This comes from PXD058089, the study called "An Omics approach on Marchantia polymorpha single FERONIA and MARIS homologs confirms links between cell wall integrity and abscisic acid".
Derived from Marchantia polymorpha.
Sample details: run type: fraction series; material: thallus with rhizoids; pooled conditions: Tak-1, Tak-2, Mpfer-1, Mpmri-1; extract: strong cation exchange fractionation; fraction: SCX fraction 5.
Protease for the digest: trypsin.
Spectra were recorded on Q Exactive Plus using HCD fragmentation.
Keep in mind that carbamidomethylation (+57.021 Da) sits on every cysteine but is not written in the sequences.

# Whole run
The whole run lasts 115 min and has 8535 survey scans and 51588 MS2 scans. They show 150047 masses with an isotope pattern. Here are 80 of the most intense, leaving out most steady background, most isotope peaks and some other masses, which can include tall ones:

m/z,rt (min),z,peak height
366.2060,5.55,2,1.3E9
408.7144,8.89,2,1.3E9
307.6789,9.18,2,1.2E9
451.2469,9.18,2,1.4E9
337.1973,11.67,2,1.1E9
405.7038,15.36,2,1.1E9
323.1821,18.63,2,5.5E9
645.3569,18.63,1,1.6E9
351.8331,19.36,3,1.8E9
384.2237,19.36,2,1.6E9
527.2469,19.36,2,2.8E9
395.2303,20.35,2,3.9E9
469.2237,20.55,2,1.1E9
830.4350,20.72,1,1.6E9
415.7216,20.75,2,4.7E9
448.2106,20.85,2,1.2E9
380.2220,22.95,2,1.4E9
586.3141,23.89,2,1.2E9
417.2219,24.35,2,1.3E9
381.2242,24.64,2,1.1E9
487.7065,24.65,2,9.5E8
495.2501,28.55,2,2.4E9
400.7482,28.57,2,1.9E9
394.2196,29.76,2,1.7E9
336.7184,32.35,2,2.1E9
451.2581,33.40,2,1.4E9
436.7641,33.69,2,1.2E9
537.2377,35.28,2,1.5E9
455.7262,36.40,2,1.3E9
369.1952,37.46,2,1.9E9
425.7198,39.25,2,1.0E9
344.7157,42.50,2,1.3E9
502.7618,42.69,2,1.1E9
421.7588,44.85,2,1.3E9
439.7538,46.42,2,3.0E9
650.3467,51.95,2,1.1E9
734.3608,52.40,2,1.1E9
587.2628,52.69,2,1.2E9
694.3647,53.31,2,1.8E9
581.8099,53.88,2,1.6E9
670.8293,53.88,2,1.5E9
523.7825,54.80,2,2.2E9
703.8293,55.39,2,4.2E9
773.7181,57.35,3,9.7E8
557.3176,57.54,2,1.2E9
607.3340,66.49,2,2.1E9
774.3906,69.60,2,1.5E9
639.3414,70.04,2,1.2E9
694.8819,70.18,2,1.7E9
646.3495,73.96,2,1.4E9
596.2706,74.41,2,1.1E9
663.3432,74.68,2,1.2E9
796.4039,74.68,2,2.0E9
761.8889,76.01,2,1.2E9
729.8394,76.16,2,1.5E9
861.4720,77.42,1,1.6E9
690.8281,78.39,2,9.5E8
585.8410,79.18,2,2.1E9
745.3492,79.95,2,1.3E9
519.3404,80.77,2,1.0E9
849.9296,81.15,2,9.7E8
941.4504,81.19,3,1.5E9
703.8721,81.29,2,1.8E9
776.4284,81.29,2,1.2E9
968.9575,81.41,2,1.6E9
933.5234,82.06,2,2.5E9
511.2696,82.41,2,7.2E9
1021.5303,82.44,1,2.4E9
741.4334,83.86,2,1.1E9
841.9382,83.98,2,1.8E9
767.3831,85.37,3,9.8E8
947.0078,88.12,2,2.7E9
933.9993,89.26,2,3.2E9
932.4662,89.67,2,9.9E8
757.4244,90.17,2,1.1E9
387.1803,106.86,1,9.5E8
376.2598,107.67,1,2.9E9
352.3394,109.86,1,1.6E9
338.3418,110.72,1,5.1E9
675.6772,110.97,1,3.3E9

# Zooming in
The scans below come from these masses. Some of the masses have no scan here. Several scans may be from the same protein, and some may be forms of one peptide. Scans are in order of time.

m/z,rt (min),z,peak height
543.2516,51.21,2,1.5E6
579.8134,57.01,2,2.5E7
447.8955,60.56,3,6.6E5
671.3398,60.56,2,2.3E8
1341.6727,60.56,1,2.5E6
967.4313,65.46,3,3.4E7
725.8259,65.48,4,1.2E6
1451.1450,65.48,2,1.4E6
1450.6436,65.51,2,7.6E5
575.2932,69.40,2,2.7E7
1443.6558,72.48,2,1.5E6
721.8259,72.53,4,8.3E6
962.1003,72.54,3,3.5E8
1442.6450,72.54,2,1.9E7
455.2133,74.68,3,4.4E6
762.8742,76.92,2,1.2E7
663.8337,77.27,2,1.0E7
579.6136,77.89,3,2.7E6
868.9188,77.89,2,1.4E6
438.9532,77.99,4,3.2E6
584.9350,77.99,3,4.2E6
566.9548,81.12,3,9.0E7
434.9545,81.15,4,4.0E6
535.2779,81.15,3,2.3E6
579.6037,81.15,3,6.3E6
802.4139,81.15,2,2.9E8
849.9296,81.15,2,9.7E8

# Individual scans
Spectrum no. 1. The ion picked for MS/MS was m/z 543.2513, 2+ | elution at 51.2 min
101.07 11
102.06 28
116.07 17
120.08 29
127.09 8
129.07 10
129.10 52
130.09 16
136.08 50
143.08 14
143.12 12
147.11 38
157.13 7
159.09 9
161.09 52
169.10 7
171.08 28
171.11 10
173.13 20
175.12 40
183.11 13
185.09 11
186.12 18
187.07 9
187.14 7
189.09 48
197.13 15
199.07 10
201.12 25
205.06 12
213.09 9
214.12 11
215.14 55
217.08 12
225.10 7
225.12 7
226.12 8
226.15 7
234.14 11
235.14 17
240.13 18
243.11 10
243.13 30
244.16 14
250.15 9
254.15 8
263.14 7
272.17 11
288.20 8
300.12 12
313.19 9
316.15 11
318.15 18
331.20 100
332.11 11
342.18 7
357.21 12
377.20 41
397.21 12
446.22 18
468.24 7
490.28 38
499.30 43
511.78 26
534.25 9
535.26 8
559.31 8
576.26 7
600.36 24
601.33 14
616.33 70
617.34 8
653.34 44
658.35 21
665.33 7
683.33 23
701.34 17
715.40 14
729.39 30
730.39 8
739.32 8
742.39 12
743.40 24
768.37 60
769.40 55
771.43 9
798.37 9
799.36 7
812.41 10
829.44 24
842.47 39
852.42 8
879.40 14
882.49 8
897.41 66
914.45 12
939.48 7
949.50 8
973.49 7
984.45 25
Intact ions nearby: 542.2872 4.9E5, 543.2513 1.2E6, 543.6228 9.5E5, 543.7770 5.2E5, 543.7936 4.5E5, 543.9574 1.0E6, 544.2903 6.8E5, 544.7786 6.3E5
Annotation:
y(7) 897.41
y(6) 768.37
a(2) 161.09
Imm-Y 136.08
b(2) 189.09
y(5) 653.34
y(3) 377.20
y(1) 175.12
y(4) 490.28
b(2)-H2O 171.08
Imm-E 102.06
y(8) 984.45
y(7)-H2O 879.40
b(3)-H2O 300.12
SED internal 332.11
prec-H2O^2 534.25
What it could be: {"TSEDYLAMR": "almost certain"}
Further peaks fit a co-eluting peptide: LSDLGPSEIR/2 at m/z 543.79, with b(2) 201.12, y(2) 288.20, b(3) 316.15, y(5) 601.33, y(6) 658.35, y(7) 771.43

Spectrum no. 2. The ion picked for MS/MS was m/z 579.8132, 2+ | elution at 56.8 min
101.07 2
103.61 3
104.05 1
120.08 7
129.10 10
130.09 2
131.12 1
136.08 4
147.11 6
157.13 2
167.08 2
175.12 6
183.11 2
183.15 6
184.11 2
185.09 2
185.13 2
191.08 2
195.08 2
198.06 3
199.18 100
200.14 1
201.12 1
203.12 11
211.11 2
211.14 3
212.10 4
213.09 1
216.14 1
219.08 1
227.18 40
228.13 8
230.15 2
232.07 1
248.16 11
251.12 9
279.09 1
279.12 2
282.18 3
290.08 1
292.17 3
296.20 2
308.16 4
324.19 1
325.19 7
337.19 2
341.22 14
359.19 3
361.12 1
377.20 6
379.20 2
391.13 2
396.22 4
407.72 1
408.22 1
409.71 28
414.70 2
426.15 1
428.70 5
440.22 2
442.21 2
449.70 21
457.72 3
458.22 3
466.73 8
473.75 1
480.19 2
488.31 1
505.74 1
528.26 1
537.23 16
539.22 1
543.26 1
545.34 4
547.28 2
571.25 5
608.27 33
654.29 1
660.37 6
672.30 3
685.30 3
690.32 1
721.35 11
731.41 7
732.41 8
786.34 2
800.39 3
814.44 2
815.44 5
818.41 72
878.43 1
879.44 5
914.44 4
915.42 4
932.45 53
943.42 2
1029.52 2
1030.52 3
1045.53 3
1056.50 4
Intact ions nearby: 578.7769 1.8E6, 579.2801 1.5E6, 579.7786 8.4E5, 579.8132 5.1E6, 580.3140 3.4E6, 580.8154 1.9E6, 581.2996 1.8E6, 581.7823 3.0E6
Annotation:
a(2) 199.18
y(7) 818.41
y(8) 932.45
b(2) 227.18
y(5) 608.27
y(7)^2 409.71
y(4) 537.23
b(3) 341.22
y(6) 721.35
y(2) 248.16
y(1)-H2O 129.10
y(8)^2 466.73
IN internal 228.13
INP internal 325.19
PI-CO internal 183.15
y(1) 147.11
y(3) 377.20
PIACE internal 571.25
NPIA internal 396.22
y(8)-NH3 915.42
y(8)-H2O 914.44
NP internal 212.10
y(3)-H2O 359.19
y(9) 1045.53
y(7)-H2O 800.39
PIA internal 282.18
PI internal 211.14
PIACET internal 672.30
y(8)-H2O^2 457.72
y(8)-NH3^2 458.22
y(1)-NH3 130.09
CET internal 391.13
NP-CO internal 184.11
PIAC internal 442.21
IA internal 185.13
y(2)-H2O 230.15
IA-CO internal 157.13
CE internal 290.08
b(3)-NH3 324.19
AC internal 232.07
IN-CO internal 200.14
ACE internal 361.12
What it could be: {"LINPIACETK": "almost certain"}

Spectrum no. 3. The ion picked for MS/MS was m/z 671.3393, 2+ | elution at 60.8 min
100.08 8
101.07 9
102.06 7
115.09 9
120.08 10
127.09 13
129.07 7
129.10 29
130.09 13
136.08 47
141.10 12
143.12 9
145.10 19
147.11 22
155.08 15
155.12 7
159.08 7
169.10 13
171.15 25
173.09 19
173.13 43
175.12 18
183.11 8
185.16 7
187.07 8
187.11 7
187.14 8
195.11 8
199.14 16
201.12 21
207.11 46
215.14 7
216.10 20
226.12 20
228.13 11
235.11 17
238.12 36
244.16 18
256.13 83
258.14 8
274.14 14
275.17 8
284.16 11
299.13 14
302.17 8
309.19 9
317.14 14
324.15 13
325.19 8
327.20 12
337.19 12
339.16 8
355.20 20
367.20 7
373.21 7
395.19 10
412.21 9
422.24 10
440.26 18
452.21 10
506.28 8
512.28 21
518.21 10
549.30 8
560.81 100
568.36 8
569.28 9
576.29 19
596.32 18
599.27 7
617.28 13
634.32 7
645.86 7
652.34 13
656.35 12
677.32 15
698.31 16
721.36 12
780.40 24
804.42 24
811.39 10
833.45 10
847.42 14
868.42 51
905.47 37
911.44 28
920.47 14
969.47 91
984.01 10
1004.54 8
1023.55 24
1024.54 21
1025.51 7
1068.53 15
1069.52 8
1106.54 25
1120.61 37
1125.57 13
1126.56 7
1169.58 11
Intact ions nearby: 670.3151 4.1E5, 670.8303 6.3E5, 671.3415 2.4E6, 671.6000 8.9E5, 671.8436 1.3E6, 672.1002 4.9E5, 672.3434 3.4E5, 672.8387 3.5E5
Annotation:
y(8) 969.47
b(3)-H2O 256.13
y(7) 868.42
y(8)-CH4SO 905.47
y(1)-H2O 129.10
y(7)-CH4SO 804.42
y(1) 147.11
b(4)-H2O 355.20
y(10)-H2O^2 576.29
b(2) 173.09
a(2) 145.10
y(5) 698.31
b(2)-H2O 155.08
y(9) 1068.53
b(3) 274.14
y(1)-NH3 130.09
TTV-H2O internal 284.16
y(10) 1169.58
Imm-F 120.08
y(3) 422.24
y(6) 811.39
y(4) 569.28
Imm-Q 101.07
y(2)-NH3 258.14
TTV internal 302.17
y(2) 275.17
y(9)-CH4SO 1004.54
b(4) 373.21
y(5)-CH4SO 634.32
Imm-E 102.06
What it could be: {"ATTVTGLEM[+15.9949]FQK": "almost certain"}

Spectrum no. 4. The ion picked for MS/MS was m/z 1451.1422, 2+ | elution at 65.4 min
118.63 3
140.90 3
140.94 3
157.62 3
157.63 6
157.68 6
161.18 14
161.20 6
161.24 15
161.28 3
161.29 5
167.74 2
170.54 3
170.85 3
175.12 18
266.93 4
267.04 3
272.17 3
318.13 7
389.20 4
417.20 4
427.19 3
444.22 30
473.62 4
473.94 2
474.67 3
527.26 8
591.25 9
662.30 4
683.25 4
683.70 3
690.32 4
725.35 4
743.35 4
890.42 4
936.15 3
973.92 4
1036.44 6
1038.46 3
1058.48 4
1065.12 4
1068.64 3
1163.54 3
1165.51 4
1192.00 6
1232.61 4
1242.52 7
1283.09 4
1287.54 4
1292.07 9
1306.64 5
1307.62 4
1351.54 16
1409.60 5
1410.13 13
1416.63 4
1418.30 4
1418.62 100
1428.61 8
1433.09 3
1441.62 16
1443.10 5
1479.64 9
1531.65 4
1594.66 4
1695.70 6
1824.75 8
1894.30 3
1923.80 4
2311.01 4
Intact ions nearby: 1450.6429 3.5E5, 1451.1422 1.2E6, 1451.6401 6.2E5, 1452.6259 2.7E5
Annotation:
y(4) 444.22
y(1) 175.12
prec-H2O^2 1441.62
y(12) 1351.54
y(5) 591.25
y(13) 1479.64
y(24)^2 1292.07
y(16) 1824.75
y(23)^2 1242.52
b(3) 318.13
y(22)^2 1192.00
y(15) 1695.70
y(9) 1036.44
b(7) 662.30
b(11)-H2O 1058.48
y(14) 1594.66
b(8)-H2O 743.35
y(10) 1165.51
b(9) 890.42
b(4) 417.20
a(4) 389.20
y(6) 690.32
y(24)-H2O^2 1283.09
y(17) 1923.80
y(4)-NH3 427.19
What it could be: {"TTDVTGSVESVETDKGEETNMVM[+15.9949]PGDR selected as M+1": "almost certain"}

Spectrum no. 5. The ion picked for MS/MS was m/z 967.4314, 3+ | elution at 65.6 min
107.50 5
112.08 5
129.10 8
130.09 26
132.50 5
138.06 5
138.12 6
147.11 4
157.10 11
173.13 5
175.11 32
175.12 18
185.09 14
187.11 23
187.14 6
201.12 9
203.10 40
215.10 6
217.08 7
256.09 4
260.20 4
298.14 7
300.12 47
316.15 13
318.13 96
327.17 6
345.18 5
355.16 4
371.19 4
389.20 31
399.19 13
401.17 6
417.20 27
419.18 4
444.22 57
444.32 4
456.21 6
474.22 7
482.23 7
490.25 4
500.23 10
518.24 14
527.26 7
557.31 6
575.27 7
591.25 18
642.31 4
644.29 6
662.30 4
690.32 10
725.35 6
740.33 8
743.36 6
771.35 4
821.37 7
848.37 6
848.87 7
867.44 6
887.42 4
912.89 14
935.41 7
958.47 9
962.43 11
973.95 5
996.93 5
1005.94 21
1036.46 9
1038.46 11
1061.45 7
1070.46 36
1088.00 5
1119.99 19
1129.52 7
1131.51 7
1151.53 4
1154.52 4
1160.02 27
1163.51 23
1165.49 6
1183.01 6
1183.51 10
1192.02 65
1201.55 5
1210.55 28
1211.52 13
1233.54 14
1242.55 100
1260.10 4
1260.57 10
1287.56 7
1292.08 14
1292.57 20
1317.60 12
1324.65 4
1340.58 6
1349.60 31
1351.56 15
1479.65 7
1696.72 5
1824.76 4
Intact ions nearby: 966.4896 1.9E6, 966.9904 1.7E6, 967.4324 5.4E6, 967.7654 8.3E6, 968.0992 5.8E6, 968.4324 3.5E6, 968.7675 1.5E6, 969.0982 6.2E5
Annotation:
y(23)^2 1242.55
b(3) 318.13
y(22)^2 1192.02
y(4) 444.22
b(3)-H2O 300.12
b(2) 203.10
y(19)^2 1070.46
a(2) 175.11
a(4) 389.20
y(25)^2 1349.60
y(23)-CH4SO^2 1210.55
y(22)-CH4SO^2 1160.02
b(4) 417.20
SV internal 187.11
y(21)^2 1163.51
y(18)^2 1005.94
y(20)^2 1119.99
y(5) 591.25
y(1) 175.12
y(12) 1351.56
b(5) 518.24
y(16)^2 912.89
b(2)-H2O 185.09
y(24)^2 1292.08
y(23)-H2O^2 1233.54
TDV internal 316.15
b(4)-H2O 399.19
y(25)-CH4SO^2 1317.60
y(17)^2 962.43
y(19)-CH4SO^2 1038.46
b(5)-H2O 500.23
y(6) 690.32
y(22)-NH3^2 1183.51
y(9) 1036.46
VT internal 201.12
y(13)^2 740.33
y(21)-CH4SO^2 1131.51
b(6) 575.27
y(12)-CH4SO 1287.56
y(7) 821.37
y(15)^2 M+1 848.87
y(8) 935.41
TD internal 217.08
y(5)-CH4SO 527.26
TDV-H2O internal 298.14
y(19)-H2O^2 1061.45
y(13) 1479.65
b(8)-H2O 743.36
DV internal 215.10
y(25)-H2O^2 1340.58
TDK-H2O internal 327.17
y(15)^2 848.37
y(10) 1165.49
b(7)-H2O 644.29
y(22)-H2O^2 1183.01
y(20)-CH4SO^2 1088.00
y(18)-H2O^2 996.93
VT-CO internal 173.13
TDK internal 345.18
y(16) 1824.76
a(5) 490.25
b(7) 662.30
What it could be: {"TTDVTGSVESVETDKGEETNMVM[+15.9949]PGDR": "almost certain"}

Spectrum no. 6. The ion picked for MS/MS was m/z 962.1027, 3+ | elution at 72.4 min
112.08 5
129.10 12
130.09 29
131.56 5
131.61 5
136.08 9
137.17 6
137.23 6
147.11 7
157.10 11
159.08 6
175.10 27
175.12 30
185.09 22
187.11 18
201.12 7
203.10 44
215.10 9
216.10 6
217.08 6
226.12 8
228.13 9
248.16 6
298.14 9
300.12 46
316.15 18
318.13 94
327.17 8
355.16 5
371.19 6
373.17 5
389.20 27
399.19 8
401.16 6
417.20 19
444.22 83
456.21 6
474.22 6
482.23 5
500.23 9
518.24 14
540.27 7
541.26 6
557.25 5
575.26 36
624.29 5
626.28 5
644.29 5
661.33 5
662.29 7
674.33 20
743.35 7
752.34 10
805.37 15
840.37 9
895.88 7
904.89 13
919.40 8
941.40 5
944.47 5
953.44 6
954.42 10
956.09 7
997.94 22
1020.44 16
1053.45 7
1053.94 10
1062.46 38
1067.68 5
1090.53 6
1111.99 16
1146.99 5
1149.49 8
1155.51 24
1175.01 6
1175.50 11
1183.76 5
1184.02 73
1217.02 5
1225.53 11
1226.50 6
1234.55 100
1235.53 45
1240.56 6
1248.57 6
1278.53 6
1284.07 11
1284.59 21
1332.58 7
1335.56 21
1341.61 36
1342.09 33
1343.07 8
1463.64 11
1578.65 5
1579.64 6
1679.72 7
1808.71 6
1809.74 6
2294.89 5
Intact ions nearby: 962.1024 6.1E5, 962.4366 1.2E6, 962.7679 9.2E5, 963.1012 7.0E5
Compared with scan 5, the neutral mass is about 15.99 Da lighter. Recurring here: scan 5's b(2), b(3), b(4), b(5), b(6), b(7), y(1) and y(4). Moved by the same mass: that scan's y(6) to 674.33, y(7) to 805.37, y(10) to 1149.49, y(12) to 1335.56, y(13) to 1463.64.
Annotation:
y(23)^2 1234.55
b(3) 318.13
y(4) 444.22
y(22)^2 1184.02
b(3)-H2O 300.12
b(2) 203.10
y(19)^2 1062.46
y(25)^2 1341.61
b(6) 575.26
y(1) 175.12
a(2) 175.10
a(4) 389.20
b(22)^2 1155.51
b(2)-H2O 185.09
y(18)^2 997.94
y(12) 1335.56
y(6) 674.33
b(4) 417.20
SV internal 187.11
TDV internal 316.15
y(20)^2 1111.99
y(9) 1020.44
y(7) 805.37
b(5) 518.24
y(16)^2 904.89
y(23)-H2O^2 1225.53
y(24)^2 1284.07
y(13) 1463.64
y(22)-NH3^2 1175.50
y(19)-NH3^2 1053.94
y(17)^2 954.42
DV internal 215.10
y(15)^2 840.37
TDV-H2O internal 298.14
b(5)-H2O 500.23
b(4)-H2O 399.19
y(8) 919.40
y(10) 1149.49
y(15) 1679.72
y(25)-H2O^2 1332.58
y(16)-H2O^2 895.88
VT internal 201.12
y(19)-H2O^2 1053.45
b(7) 662.29
prec-H2O^3 956.09
b(8)-H2O 743.35
ETDK internal 474.22
y(22)-H2O^2 1175.01
TN internal 216.10
y(11) 1278.53
TD internal 217.08
TG internal 159.08
y(14) 1578.65
DVTG internal 373.17
b(6)-H2O 557.25
b(22)-NH3^2 1146.99
b(7)-H2O 644.29
What it could be: {"TTDVTGSVESVETDKGEETNMVMPGDR": "almost certain"}

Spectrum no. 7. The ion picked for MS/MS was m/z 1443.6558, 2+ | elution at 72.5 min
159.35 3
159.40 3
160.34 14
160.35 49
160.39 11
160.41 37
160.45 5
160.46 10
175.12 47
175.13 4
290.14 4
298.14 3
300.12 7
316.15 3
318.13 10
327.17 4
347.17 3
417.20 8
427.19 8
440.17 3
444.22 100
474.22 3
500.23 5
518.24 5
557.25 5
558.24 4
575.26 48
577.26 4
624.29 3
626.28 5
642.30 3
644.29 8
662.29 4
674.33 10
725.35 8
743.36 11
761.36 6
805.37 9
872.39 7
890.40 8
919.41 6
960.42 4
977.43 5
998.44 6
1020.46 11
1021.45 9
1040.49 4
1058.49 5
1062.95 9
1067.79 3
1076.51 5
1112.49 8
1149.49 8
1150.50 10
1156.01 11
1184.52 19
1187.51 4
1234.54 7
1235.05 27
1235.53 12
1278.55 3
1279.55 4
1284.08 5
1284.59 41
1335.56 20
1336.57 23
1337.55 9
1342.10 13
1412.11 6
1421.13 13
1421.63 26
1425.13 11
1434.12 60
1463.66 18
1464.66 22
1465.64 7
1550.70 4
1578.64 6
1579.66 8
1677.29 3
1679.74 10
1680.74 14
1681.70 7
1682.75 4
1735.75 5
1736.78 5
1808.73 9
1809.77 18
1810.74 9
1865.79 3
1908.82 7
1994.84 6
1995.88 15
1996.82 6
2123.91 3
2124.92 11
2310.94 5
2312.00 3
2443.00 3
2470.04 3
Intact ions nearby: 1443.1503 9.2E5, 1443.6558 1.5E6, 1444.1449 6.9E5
Annotation:
y(4) 444.22
prec-H2O^2 1434.12
b(6) 575.26
y(1) 175.12
y(24)^2 1284.59
y(23)^2 1235.05
b(14) 1421.63
y(12) 1336.57
y(13) 1464.66
y(22)^2 1184.52
y(16) 1809.77
y(18) 1995.88
y(15) 1680.74
y(25)^2 1342.10
b(8)-H2O 743.36
y(19) 2124.92
b(22)^2 1156.01
y(10) 1150.50
b(3) 318.13
y(6) 674.33
y(7) 805.37
y(9) 1021.45
y(19)^2 1062.95
b(9) 890.40
b(7)-H2O 644.29
y(4)-NH3 427.19
b(4) 417.20
y(14) 1579.66
y(20)^2 1112.49
b(9)-H2O 872.39
y(17) 1908.82
b(3)-H2O 300.12
b(8) 761.36
y(18)^2 998.44
b(11)-H2O 1058.49
b(5) 518.24
b(11) 1076.51
b(6)-H2O 557.25
b(5)-H2O 500.23
b(10) 977.43
y(5)-NH3 558.24
y(11) 1279.55
y(2) 290.14
b(7) 662.29
y(3) 347.17
ETDK internal 474.22
TDV internal 316.15
TDV-H2O internal 298.14
What it could be: {"TTDVTGSVESVETDKGEETN[+0.9840]MVMPGDR selected as M+1": "highly likely"}

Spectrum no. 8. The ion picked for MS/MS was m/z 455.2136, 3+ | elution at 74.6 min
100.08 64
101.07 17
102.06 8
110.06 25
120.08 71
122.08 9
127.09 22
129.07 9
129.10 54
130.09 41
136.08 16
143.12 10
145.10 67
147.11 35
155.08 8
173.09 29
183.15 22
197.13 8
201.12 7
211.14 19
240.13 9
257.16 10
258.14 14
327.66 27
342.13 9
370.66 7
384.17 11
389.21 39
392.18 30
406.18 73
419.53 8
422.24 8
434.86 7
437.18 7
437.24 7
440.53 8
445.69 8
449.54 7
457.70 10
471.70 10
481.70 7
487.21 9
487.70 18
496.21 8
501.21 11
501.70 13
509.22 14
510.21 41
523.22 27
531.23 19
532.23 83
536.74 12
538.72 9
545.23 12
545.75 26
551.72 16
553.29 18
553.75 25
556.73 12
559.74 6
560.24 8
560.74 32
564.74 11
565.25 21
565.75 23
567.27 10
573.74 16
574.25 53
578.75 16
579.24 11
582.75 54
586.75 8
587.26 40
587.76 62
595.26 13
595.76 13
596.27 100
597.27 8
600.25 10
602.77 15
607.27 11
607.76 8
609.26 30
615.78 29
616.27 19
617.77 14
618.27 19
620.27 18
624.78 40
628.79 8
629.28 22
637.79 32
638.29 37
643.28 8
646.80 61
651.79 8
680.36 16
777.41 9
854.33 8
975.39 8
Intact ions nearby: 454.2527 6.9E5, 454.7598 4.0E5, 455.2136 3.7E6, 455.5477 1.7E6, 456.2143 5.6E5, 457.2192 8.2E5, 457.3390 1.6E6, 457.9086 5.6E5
Against scan 3, this peptide measures about 21.95 Da heavier. Shared peaks include scan 3's b(2), y(1) and y(3).
Annotation:
y(10)^2 596.27
Imm-F 120.08
a(2) 145.10
y(10)-NH3^2 587.76
y(11)^2 646.80
y(1)-H2O 129.10
y(1)-NH3 130.09
y(10)-H2O^2 587.26
y(11)-NH3^2 638.29
y(1) 147.11
y(11)-H2O^2 637.79
b(2) 173.09
y(9)^2 545.75
y(4) 553.29
y(8)-NH3^2 487.70
Imm-Q 101.07
y(2)-NH3 258.14
y(9)-H2O^2 536.74
y(2)-H2O 257.16
y(8)-H2O^2 487.21
y(8)^2 496.21
y(3) 422.24
b(2)-H2O 155.08
y(7)^2 445.69
prec-NH3^3 449.54
y(7)-NH3^2 437.18
What it could be: {"ATTVTGLEMFQK and a calcium ion in place of two protons (+37.947 Da), position not fixed by the fragments": "highly likely"}

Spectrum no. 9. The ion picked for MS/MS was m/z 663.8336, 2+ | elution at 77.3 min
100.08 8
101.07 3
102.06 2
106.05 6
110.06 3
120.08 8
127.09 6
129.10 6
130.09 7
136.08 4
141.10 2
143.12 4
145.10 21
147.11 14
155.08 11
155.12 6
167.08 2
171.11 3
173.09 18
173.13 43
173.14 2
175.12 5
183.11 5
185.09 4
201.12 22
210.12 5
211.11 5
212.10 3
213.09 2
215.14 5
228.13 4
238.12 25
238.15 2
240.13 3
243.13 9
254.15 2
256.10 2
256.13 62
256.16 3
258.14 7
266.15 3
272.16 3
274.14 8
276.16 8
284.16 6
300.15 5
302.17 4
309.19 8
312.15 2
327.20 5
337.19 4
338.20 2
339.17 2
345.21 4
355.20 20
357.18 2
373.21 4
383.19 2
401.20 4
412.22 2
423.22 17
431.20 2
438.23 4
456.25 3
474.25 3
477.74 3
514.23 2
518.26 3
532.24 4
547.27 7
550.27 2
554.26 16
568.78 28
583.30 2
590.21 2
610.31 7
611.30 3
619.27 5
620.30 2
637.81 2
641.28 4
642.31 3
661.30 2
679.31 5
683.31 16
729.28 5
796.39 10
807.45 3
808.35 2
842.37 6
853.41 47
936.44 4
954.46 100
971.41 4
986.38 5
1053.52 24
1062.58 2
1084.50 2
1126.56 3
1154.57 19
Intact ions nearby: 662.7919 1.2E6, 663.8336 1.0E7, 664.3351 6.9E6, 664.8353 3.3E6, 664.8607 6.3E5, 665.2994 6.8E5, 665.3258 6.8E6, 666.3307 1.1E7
Compared with scan 3, this peptide measures about 15.01 Da lighter. Recurring here: that scan's b(2), b(3), b(4) and y(1). Moved by the same mass: scan 3's y(4) to 554.26, y(5) to 683.31, y(6) to 796.39, y(7) to 853.41, y(8) to 954.46.
Annotation:
y(8) 954.46
b(3)-H2O 256.13
y(7) 853.41
TV-CO internal 173.13
y(10)-H2O^2 568.78
y(9) 1053.52
TV internal 201.12
a(2) 145.10
b(4)-H2O 355.20
y(10) 1154.57
b(2) 173.09
y(3) 423.22
y(4) 554.26
y(5) 683.31
y(1) 147.11
b(2)-H2O 155.08
y(6) 796.39
LE internal 243.13
b(3) 274.14
Imm-F 120.08
y(2) 276.16
y(1)-NH3 130.09
y(2)-H2O 258.14
y(1)-H2O 129.10
TTV-H2O internal 284.16
LE-CO internal 215.14
TV-H2O internal 183.11
GLE internal 300.15
b(4) 373.21
y(8)-H2O 936.44
TGLE internal 401.20
a(4) 345.21
TTV internal 302.17
GL-CO internal 143.12
b(5)-H2O 456.25
b(5) 474.25
GL internal 171.11
TGL internal 272.16
y(8)^2 477.74
y(9)-H2O^2 518.26
Imm-E 102.06
GLEM internal 431.20
TGL-H2O internal 254.15
What it could be: {"ATTVTGLEMFQ[+0.9840]K": "almost certain"}

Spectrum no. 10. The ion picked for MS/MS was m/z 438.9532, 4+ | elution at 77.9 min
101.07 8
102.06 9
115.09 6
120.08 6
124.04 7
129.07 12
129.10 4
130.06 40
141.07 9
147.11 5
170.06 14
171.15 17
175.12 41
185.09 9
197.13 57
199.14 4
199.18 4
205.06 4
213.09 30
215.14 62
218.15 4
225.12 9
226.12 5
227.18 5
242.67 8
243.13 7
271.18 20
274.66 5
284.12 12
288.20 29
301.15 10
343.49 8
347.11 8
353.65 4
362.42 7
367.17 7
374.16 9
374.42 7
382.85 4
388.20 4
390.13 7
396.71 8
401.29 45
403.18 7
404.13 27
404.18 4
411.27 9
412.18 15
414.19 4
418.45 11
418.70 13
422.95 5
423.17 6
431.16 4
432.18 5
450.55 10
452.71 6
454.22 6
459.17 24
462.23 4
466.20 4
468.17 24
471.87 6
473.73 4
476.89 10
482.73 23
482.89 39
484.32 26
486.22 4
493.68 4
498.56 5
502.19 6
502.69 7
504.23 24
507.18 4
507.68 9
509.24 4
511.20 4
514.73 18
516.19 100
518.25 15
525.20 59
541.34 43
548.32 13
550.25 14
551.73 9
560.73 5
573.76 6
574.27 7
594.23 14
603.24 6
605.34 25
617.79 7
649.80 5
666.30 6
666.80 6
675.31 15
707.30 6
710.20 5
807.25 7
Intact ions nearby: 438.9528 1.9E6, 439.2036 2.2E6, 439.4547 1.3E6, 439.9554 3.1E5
Annotation:
a(2) 215.14
y(3) 401.29
y(5)-CH4SO 541.34
y(1) 175.12
y(2) 288.20
y(4)-CH4SO 484.32
y(5) 605.34
y(9)-CH4SO^2 482.73
y(2)-NH3 271.18
y(9)^2 514.73
y(10)-CH4SO^2 518.25
y(13)-CH4SO^2 675.31
PDAQ internal 412.18
y(10)^2 550.25
y(4) 548.32
PDA internal 284.12
a(1) 102.06
b(2)-H2O 225.12
y(4)-CH4SO^2 242.67
Imm-Q 101.07
b(2) 243.13
y(8)-CH4SO^2 454.22
y(13)^2 707.30
y(4)^2 274.66
y(12)^2 649.80
prec-CH4SO^4 422.95
y(8)^2 486.22
What it could be: {"ELPDAQAGDNVGM[+15.9949]LLR + a calcium ion in place of two protons (+37.947 Da) (site open)": "highly likely"}

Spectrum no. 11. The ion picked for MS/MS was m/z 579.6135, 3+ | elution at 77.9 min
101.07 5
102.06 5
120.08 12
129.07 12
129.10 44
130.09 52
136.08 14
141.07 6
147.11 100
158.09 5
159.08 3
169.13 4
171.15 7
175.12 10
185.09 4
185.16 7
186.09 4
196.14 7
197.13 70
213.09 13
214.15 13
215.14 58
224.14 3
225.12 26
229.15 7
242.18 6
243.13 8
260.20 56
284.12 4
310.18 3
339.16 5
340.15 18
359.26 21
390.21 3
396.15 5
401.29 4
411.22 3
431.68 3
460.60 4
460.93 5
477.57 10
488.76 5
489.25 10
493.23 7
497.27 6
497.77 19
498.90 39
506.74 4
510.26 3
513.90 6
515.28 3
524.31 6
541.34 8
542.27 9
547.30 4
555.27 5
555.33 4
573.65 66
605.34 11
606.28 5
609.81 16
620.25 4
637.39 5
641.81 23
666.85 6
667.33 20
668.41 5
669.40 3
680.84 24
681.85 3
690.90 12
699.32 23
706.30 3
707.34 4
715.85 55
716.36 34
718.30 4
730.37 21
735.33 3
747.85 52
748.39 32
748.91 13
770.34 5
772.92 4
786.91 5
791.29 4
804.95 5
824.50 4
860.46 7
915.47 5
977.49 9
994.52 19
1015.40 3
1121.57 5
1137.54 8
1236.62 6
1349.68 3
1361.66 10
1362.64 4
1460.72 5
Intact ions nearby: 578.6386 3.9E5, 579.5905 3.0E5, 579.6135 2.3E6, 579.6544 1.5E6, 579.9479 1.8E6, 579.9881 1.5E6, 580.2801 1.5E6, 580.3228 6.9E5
Compared with scan 10, the neutral mass is about 15.97 Da lighter. The peaks in common include that scan's b(2), y(1), y(3) and y(5). Moved by the same mass, divided by the ion's charge: scan 10's y(9)^2 to 506.74, y(10)^2 to 542.27, y(12)^2 to 641.81, y(13)^2 to 699.32.
Annotation:
a(2) 215.14
y(14)-CH4SO^2 715.85
y(14)^2 747.85
y(14)^3 498.90
b(2)-H2O 225.12
y(12)^2 641.81
y(13)^2 699.32
y(13)-CH4SO^2 667.33
y(12)-CH4SO^2 609.81
y(5) 605.34
y(1) 175.12
y(10)^2 542.27
b(2) 243.13
y(5)-CH4SO 541.34
Imm-Q 101.07
a(1) 102.06
y(1)-NH3 158.09
y(3) 401.29
y(9)^2 506.74
b(7)-H2O 707.34
y(10)-CH4SO^2 510.26
What it could be: {"ELPDAQAGDNVGM[+15.9949]LLR and a sodium ion in place of a proton (+21.982 Da), position not fixed by the fragments": "highly likely"}

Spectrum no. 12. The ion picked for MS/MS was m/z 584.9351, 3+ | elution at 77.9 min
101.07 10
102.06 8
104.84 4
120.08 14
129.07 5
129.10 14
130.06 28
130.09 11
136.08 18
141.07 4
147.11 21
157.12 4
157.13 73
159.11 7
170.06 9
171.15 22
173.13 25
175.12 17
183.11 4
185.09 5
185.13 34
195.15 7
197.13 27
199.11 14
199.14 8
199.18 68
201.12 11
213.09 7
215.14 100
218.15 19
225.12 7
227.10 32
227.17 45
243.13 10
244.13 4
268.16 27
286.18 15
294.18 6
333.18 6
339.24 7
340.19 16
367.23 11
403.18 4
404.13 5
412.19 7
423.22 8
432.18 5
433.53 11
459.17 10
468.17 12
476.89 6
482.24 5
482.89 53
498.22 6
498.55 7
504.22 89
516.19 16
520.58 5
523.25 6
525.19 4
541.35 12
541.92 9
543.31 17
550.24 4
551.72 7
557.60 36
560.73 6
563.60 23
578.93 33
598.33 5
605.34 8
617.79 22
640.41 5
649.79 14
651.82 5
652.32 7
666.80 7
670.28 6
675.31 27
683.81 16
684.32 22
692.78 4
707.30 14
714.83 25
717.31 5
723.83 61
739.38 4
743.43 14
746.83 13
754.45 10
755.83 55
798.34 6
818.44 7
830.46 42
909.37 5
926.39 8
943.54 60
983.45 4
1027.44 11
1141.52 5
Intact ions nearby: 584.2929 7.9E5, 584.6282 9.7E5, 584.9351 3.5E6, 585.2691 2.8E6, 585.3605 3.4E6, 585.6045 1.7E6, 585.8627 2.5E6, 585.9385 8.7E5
Annotation:
a(2) 215.14
y(14)^3 504.22
y(14)-CH4SO^2 723.83
y(14)^2 755.83
prec-H2O^3 578.93
y(13)-CH4SO^2 675.31
prec-CH4SO^3 563.60
y(12)-CH4SO^2 617.79
y(1) 175.12
b(3) 340.19
y(12)^2 649.79
y(13)^2 707.30
y(14)-H2O^2 746.83
y(5)-CH4SO 541.35
y(7)-CH4SO 754.45
b(2) 243.13
Imm-Q 101.07
y(15)^3 541.92
a(1) 102.06
y(5) 605.34
y(7) 818.44
b(2)-H2O 225.12
y(6)-CH4SO 640.41
y(10)^2 550.24
What it could be: {"ELPDAQAGDNVGM[+15.9949]LLR with a calcium ion in place of two protons (+37.947 Da) (unlocalised)": "about even"}

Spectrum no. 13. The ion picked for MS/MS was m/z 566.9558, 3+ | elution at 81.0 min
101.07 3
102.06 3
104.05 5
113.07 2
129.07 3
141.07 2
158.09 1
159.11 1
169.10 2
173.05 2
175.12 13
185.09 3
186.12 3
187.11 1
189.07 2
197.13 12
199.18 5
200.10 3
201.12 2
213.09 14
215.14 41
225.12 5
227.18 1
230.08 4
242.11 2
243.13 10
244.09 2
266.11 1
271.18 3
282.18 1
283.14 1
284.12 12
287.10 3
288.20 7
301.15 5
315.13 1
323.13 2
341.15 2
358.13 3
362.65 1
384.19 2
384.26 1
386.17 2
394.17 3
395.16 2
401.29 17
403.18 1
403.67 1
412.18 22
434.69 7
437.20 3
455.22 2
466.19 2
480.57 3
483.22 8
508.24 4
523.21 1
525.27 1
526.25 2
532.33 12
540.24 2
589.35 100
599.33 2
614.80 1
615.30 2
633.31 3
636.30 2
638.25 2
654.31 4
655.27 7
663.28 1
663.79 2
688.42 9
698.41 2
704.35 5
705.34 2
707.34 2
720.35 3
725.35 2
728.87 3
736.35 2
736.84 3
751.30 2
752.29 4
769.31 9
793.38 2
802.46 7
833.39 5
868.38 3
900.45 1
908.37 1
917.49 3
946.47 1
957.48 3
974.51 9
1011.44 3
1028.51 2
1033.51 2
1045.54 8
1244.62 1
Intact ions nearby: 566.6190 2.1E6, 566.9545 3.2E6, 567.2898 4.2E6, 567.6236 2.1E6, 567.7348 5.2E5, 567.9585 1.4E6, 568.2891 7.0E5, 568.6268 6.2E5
Against scan 11, this peptide measures about 37.97 Da lighter. Shared peaks include scan 11's b(2), y(1) and y(3). Moved by the same mass, divided by the ion's charge: that scan's y(14)^2 to 728.87.
Annotation:
y(5) 589.35
a(2) 215.14
PDAQ internal 412.18
y(3) 401.29
PD internal 213.09
y(1) 175.12
y(4) 532.33
PDA internal 284.12
b(2) 243.13
y(9) 974.51
y(6) 688.42
PDAQA internal 483.22
y(10) 1045.54
y(2) 288.20
y(7) 802.46
b(2)-H2O 225.12
LL-CO internal 199.18
Imm-M 104.05
b(5)-H2O 508.24
DN internal 230.08
b(6) 654.31
AG internal 129.07
y(14)^2 728.87
y(9)-NH3 957.48
GDN internal 287.10
b(4)-H2O 437.20
y(8) 917.49
y(2)-NH3 271.18
AQ internal 200.10
y(14)-NH3^2 720.35
AGDN internal 358.13
PD-CO internal 185.09
Imm-Q 101.07
a(1) 102.06
b(10) 1011.44
b(7)-H2O 707.34
b(6)-H2O 636.30
AGD internal 244.09
y(10)-NH3 1028.51
GD internal 173.05
b(7) 725.35
b(5) 526.25
DAQA internal 386.17
GM internal 189.07
DAQ internal 315.13
LL internal 227.18
y(8)-NH3 900.45
y(3)-NH3 384.26
y(1)-NH3 158.09
What it could be: {"ELPDAQAGDNVGMLLR": "almost certain"}

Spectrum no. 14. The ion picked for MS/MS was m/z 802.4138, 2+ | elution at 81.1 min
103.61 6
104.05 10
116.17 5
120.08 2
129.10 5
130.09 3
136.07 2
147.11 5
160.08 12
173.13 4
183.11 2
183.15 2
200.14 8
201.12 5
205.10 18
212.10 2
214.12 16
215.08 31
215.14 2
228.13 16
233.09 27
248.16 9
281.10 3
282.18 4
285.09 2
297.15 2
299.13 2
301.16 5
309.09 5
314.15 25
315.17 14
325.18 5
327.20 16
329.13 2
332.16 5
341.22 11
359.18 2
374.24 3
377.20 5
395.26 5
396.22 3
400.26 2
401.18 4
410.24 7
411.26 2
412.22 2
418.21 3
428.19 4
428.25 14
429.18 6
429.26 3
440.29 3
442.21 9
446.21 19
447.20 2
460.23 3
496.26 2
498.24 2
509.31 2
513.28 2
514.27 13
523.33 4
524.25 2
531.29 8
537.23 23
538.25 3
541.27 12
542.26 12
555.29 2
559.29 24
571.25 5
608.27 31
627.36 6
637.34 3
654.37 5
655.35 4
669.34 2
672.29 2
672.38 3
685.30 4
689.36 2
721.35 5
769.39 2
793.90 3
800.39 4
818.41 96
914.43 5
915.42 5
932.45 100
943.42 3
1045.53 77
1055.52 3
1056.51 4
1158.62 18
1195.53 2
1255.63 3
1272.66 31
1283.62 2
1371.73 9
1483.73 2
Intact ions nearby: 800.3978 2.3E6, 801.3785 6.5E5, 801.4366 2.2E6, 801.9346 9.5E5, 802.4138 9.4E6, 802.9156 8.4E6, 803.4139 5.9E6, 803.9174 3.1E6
Relative to scan 2, the neutral mass is about 445.20 Da heavier. Shared peaks include that scan's y(2), y(3), y(4), y(5), y(6), y(7), y(8) and y(9). Shifted by that mass: that scan's b(2) to 672.38 (b(6) here).
Annotation:
y(8) 932.45
y(7) 818.41
y(9) 1045.53
y(11) 1272.66
y(5) 608.27
b(2)-H2O 215.08
b(2) 233.09
b(3)-H2O 314.15
b(5) 559.29
y(4) 537.23
b(4) 446.21
y(10) 1158.62
a(2) 205.10
NL internal 228.13
VNL internal 327.20
VN internal 214.12
TVN internal 315.17
TVNL internal 428.25
y(9)-H2O^2 514.27
b(5)-NH3 542.26
NLI internal 341.22
Imm-M 104.05
PIAC internal 442.21
y(2) 248.16
y(12) 1371.73
NL-CO internal 200.14
a(5) 531.29
b(4)-NH3 429.18
y(1) 147.11
INP internal 325.18
y(6) 721.35
PIACE internal 571.25
y(8)-NH3 915.42
b(3) 332.16
b(6)-H2O 654.37
TV internal 201.12
y(1)-H2O 129.10
y(3) 377.20
b(6)-NH3 655.35
TV-CO internal 173.13
PIA internal 282.18
b(4)-H2O 428.19
y(7)-H2O 800.39
y(11)-NH3 1255.63
NPIA internal 396.22
prec-NH3^2 793.90
b(6) 672.38
VNLI internal 440.29
y(1)-NH3 130.09
a(4) 418.21
b(7)-NH3 769.39
NP internal 212.10
TVN-H2O internal 297.15
TV-H2O internal 183.11
What it could be: {"MTVNLINPIACETK": "almost certain"}

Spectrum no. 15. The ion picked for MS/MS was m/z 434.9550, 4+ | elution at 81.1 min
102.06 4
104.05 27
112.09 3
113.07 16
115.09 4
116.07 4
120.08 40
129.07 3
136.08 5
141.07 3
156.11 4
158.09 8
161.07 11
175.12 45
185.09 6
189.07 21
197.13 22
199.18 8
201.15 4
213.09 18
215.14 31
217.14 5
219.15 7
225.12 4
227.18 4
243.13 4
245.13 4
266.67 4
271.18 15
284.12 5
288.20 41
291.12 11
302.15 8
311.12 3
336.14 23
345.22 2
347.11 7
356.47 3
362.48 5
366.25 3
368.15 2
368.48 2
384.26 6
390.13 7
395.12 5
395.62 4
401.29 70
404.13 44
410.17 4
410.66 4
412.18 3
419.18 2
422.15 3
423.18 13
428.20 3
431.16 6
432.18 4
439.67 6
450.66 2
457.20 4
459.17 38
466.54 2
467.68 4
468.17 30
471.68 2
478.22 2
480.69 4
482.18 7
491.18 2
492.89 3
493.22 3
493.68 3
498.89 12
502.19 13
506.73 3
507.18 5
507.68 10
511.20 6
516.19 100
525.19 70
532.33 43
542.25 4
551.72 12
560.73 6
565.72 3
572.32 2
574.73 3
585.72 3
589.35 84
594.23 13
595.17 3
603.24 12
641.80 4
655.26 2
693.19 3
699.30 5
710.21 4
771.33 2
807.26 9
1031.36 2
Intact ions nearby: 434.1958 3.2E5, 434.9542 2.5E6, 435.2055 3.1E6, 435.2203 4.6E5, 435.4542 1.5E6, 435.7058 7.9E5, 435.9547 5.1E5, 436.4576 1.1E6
Against scan 10, this peptide measures about 15.99 Da lighter. Recurring here: that scan's b(2), y(1), y(2) and y(3). Moved by the same mass, divided by the ion's charge: scan 10's y(4) to 532.33, y(4)^2 to 266.67, y(5) to 589.35, y(8)^2 to 478.22, y(9)^2 to 506.73.
Annotation:
y(5) 589.35
y(3) 401.29
y(1) 175.12
y(4) 532.33
y(2) 288.20
a(2) 215.14
Imm-M 104.05
y(2)-NH3 271.18
y(1)-NH3 158.09
GML internal 302.15
y(3)-NH3 384.26
y(13)^2 699.30
PDA internal 284.12
y(3)^2 201.15
b(2) 243.13
b(2)-H2O 225.12
y(10)^2 542.25
a(1) 102.06
y(12)^2 641.80
y(4)^2 266.67
y(9)^2 506.73
PDAQ internal 412.18
Imm-R-NH3 112.09
y(8)^2 478.22
y(5)-NH3 572.32
What it could be: {"ELPDAQAGDNVGMLLR plus a calcium ion in place of two protons (+37.947 Da), site not determined": "highly likely"}

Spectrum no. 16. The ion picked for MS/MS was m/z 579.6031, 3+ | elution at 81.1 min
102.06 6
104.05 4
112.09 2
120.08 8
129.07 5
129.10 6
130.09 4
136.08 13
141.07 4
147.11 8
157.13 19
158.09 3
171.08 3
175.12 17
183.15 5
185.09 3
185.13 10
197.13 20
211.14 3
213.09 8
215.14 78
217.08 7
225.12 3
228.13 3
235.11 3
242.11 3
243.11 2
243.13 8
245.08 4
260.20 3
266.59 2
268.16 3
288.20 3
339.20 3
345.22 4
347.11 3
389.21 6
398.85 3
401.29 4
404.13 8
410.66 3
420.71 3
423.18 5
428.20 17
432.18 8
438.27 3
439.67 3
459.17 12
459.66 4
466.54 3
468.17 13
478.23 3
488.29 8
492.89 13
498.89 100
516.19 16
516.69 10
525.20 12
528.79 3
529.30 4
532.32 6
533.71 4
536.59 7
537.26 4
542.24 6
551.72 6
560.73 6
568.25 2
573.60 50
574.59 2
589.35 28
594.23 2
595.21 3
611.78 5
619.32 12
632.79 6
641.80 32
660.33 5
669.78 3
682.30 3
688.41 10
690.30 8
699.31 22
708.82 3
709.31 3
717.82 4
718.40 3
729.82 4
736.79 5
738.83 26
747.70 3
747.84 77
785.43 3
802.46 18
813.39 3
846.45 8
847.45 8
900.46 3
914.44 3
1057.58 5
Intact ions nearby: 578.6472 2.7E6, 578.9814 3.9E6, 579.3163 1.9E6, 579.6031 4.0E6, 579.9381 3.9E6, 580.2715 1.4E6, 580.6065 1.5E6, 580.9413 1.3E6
Same neutral mass as scan 15, in a different charge state and at about the same time. Shared peaks include scan 15's y(2), y(3), y(4), y(5), y(8)^2, y(10)^2, y(12)^2 and y(13)^2.
Annotation:
y(14)^3 498.89
a(2) 215.14
y(14)^2 747.84
prec-H2O^3 573.60
y(12)^2 641.80
y(5) 589.35
y(14)-H2O^2 738.83
y(13)^2 699.31
y(7) 802.46
y(1) 175.12
y(6) 688.41
PD internal 213.09
b(2) 243.13
y(13)-H2O^2 690.30
y(15)^3 536.59
y(12)-H2O^2 632.79
a(1) 102.06
y(10)^2 542.24
y(4) 532.32
LP-CO internal 183.15
AG internal 129.07
y(3) 401.29
Imm-M 104.05
b(2)-H2O 225.12
y(13)^3 466.54
LP internal 211.14
y(2) 288.20
PD-CO internal 185.09
y(8)^2 478.23
y(1)-NH3 158.09
y(7)-NH3 785.43
Imm-R-NH3 112.09
What it could be: {"ELPDAQAGDNVGMLLR, carrying a calcium ion in place of two protons (+37.947 Da) at an undetermined site": "highly likely"}

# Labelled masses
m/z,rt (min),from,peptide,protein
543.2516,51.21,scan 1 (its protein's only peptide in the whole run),TSEDYLAMR,Uncharacterized protein (A0AAF6BYY3) (rests on one peptide)
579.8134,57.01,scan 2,LINPIACETK,Elongation factor Tu (A0A176VVX8)
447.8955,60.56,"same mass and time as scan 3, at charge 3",ATTVTGLEM[+15.9949]FQK,Elongation factor Tu (A0A176VVX8)
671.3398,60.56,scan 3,ATTVTGLEM[+15.9949]FQK,Elongation factor Tu (A0A176VVX8)
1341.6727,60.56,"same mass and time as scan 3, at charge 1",ATTVTGLEM[+15.9949]FQK,Elongation factor Tu (A0A176VVX8)
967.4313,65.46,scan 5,TTDVTGSVESVETDKGEETNMVM[+15.9949]PGDR,Elongation factor Tu (A0A176VVX8)
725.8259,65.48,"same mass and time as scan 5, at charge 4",TTDVTGSVESVETDKGEETNMVM[+15.9949]PGDR,Elongation factor Tu (A0A176VVX8)
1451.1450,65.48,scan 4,TTDVTGSVESVETDKGEETNMVM[+15.9949]PGDR selected as M+1,Elongation factor Tu (A0A176VVX8)
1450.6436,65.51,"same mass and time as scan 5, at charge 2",TTDVTGSVESVETDKGEETNMVM[+15.9949]PGDR,Elongation factor Tu (A0A176VVX8)
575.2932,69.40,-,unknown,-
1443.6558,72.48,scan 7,TTDVTGSVESVETDKGEETN[+0.9840]MVMPGDR selected as M+1,Elongation factor Tu (A0A176VVX8)
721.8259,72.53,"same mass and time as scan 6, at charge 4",TTDVTGSVESVETDKGEETNMVMPGDR,Elongation factor Tu (A0A176VVX8)
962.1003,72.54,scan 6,TTDVTGSVESVETDKGEETNMVMPGDR,Elongation factor Tu (A0A176VVX8)
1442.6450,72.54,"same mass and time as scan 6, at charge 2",TTDVTGSVESVETDKGEETNMVMPGDR,Elongation factor Tu (A0A176VVX8)
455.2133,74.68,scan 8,"ATTVTGLEMFQK and a calcium ion in place of two protons (+37.947 Da), position not fixed by the fragments",Elongation factor Tu (A0A176VVX8)
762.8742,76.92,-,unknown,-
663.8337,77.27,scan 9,ATTVTGLEMFQ[+0.9840]K,Elongation factor Tu (A0A176VVX8)
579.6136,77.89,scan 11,ELPDAQAGDNVGM[+15.9949]LLR with a sodium ion in place of a proton (+21.982 Da) (unlocalised),Elongation factor Tu (A0A176VVX8)
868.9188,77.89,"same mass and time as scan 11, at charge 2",ELPDAQAGDNVGM[+15.9949]LLR with a sodium ion in place of a proton (+21.982 Da) (unlocalised),Elongation factor Tu (A0A176VVX8)
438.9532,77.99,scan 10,ELPDAQAGDNVGM[+15.9949]LLR with a calcium ion in place of two protons (+37.947 Da); the site is not settled,Elongation factor Tu (A0A176VVX8)
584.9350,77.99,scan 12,"ELPDAQAGDNVGM[+15.9949]LLR plus a calcium ion in place of two protons (+37.947 Da), site not determined (only a guess)","Elongation factor Tu (A0A176VVX8), if the peptide is right"
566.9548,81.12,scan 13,ELPDAQAGDNVGMLLR,Elongation factor Tu (A0A176VVX8)
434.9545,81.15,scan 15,"ELPDAQAGDNVGMLLR and a calcium ion in place of two protons (+37.947 Da), position not fixed by the fragments",Elongation factor Tu (A0A176VVX8)
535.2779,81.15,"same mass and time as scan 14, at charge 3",MTVNLINPIACETK,Elongation factor Tu (A0A176VVX8)
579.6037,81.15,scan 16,"ELPDAQAGDNVGMLLR, carrying a calcium ion in place of two protons (+37.947 Da) at an undetermined site",Elongation factor Tu (A0A176VVX8)
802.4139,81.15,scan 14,MTVNLINPIACETK,Elongation factor Tu (A0A176VVX8)
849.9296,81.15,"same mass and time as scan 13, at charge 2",ELPDAQAGDNVGMLLR,Elongation factor Tu (A0A176VVX8)

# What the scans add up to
- Scans 2, 3, 4, 5, 6, 7, 8, 9, 10, 11, 13, 14, 15 and 16: 5 peptides of Elongation factor Tu (AXG93_1052s1180, A0A176VVX8). These scans cover residues 375-402, 457-483 and 486-499 of its 521 residues. Scan 12 may belong here too.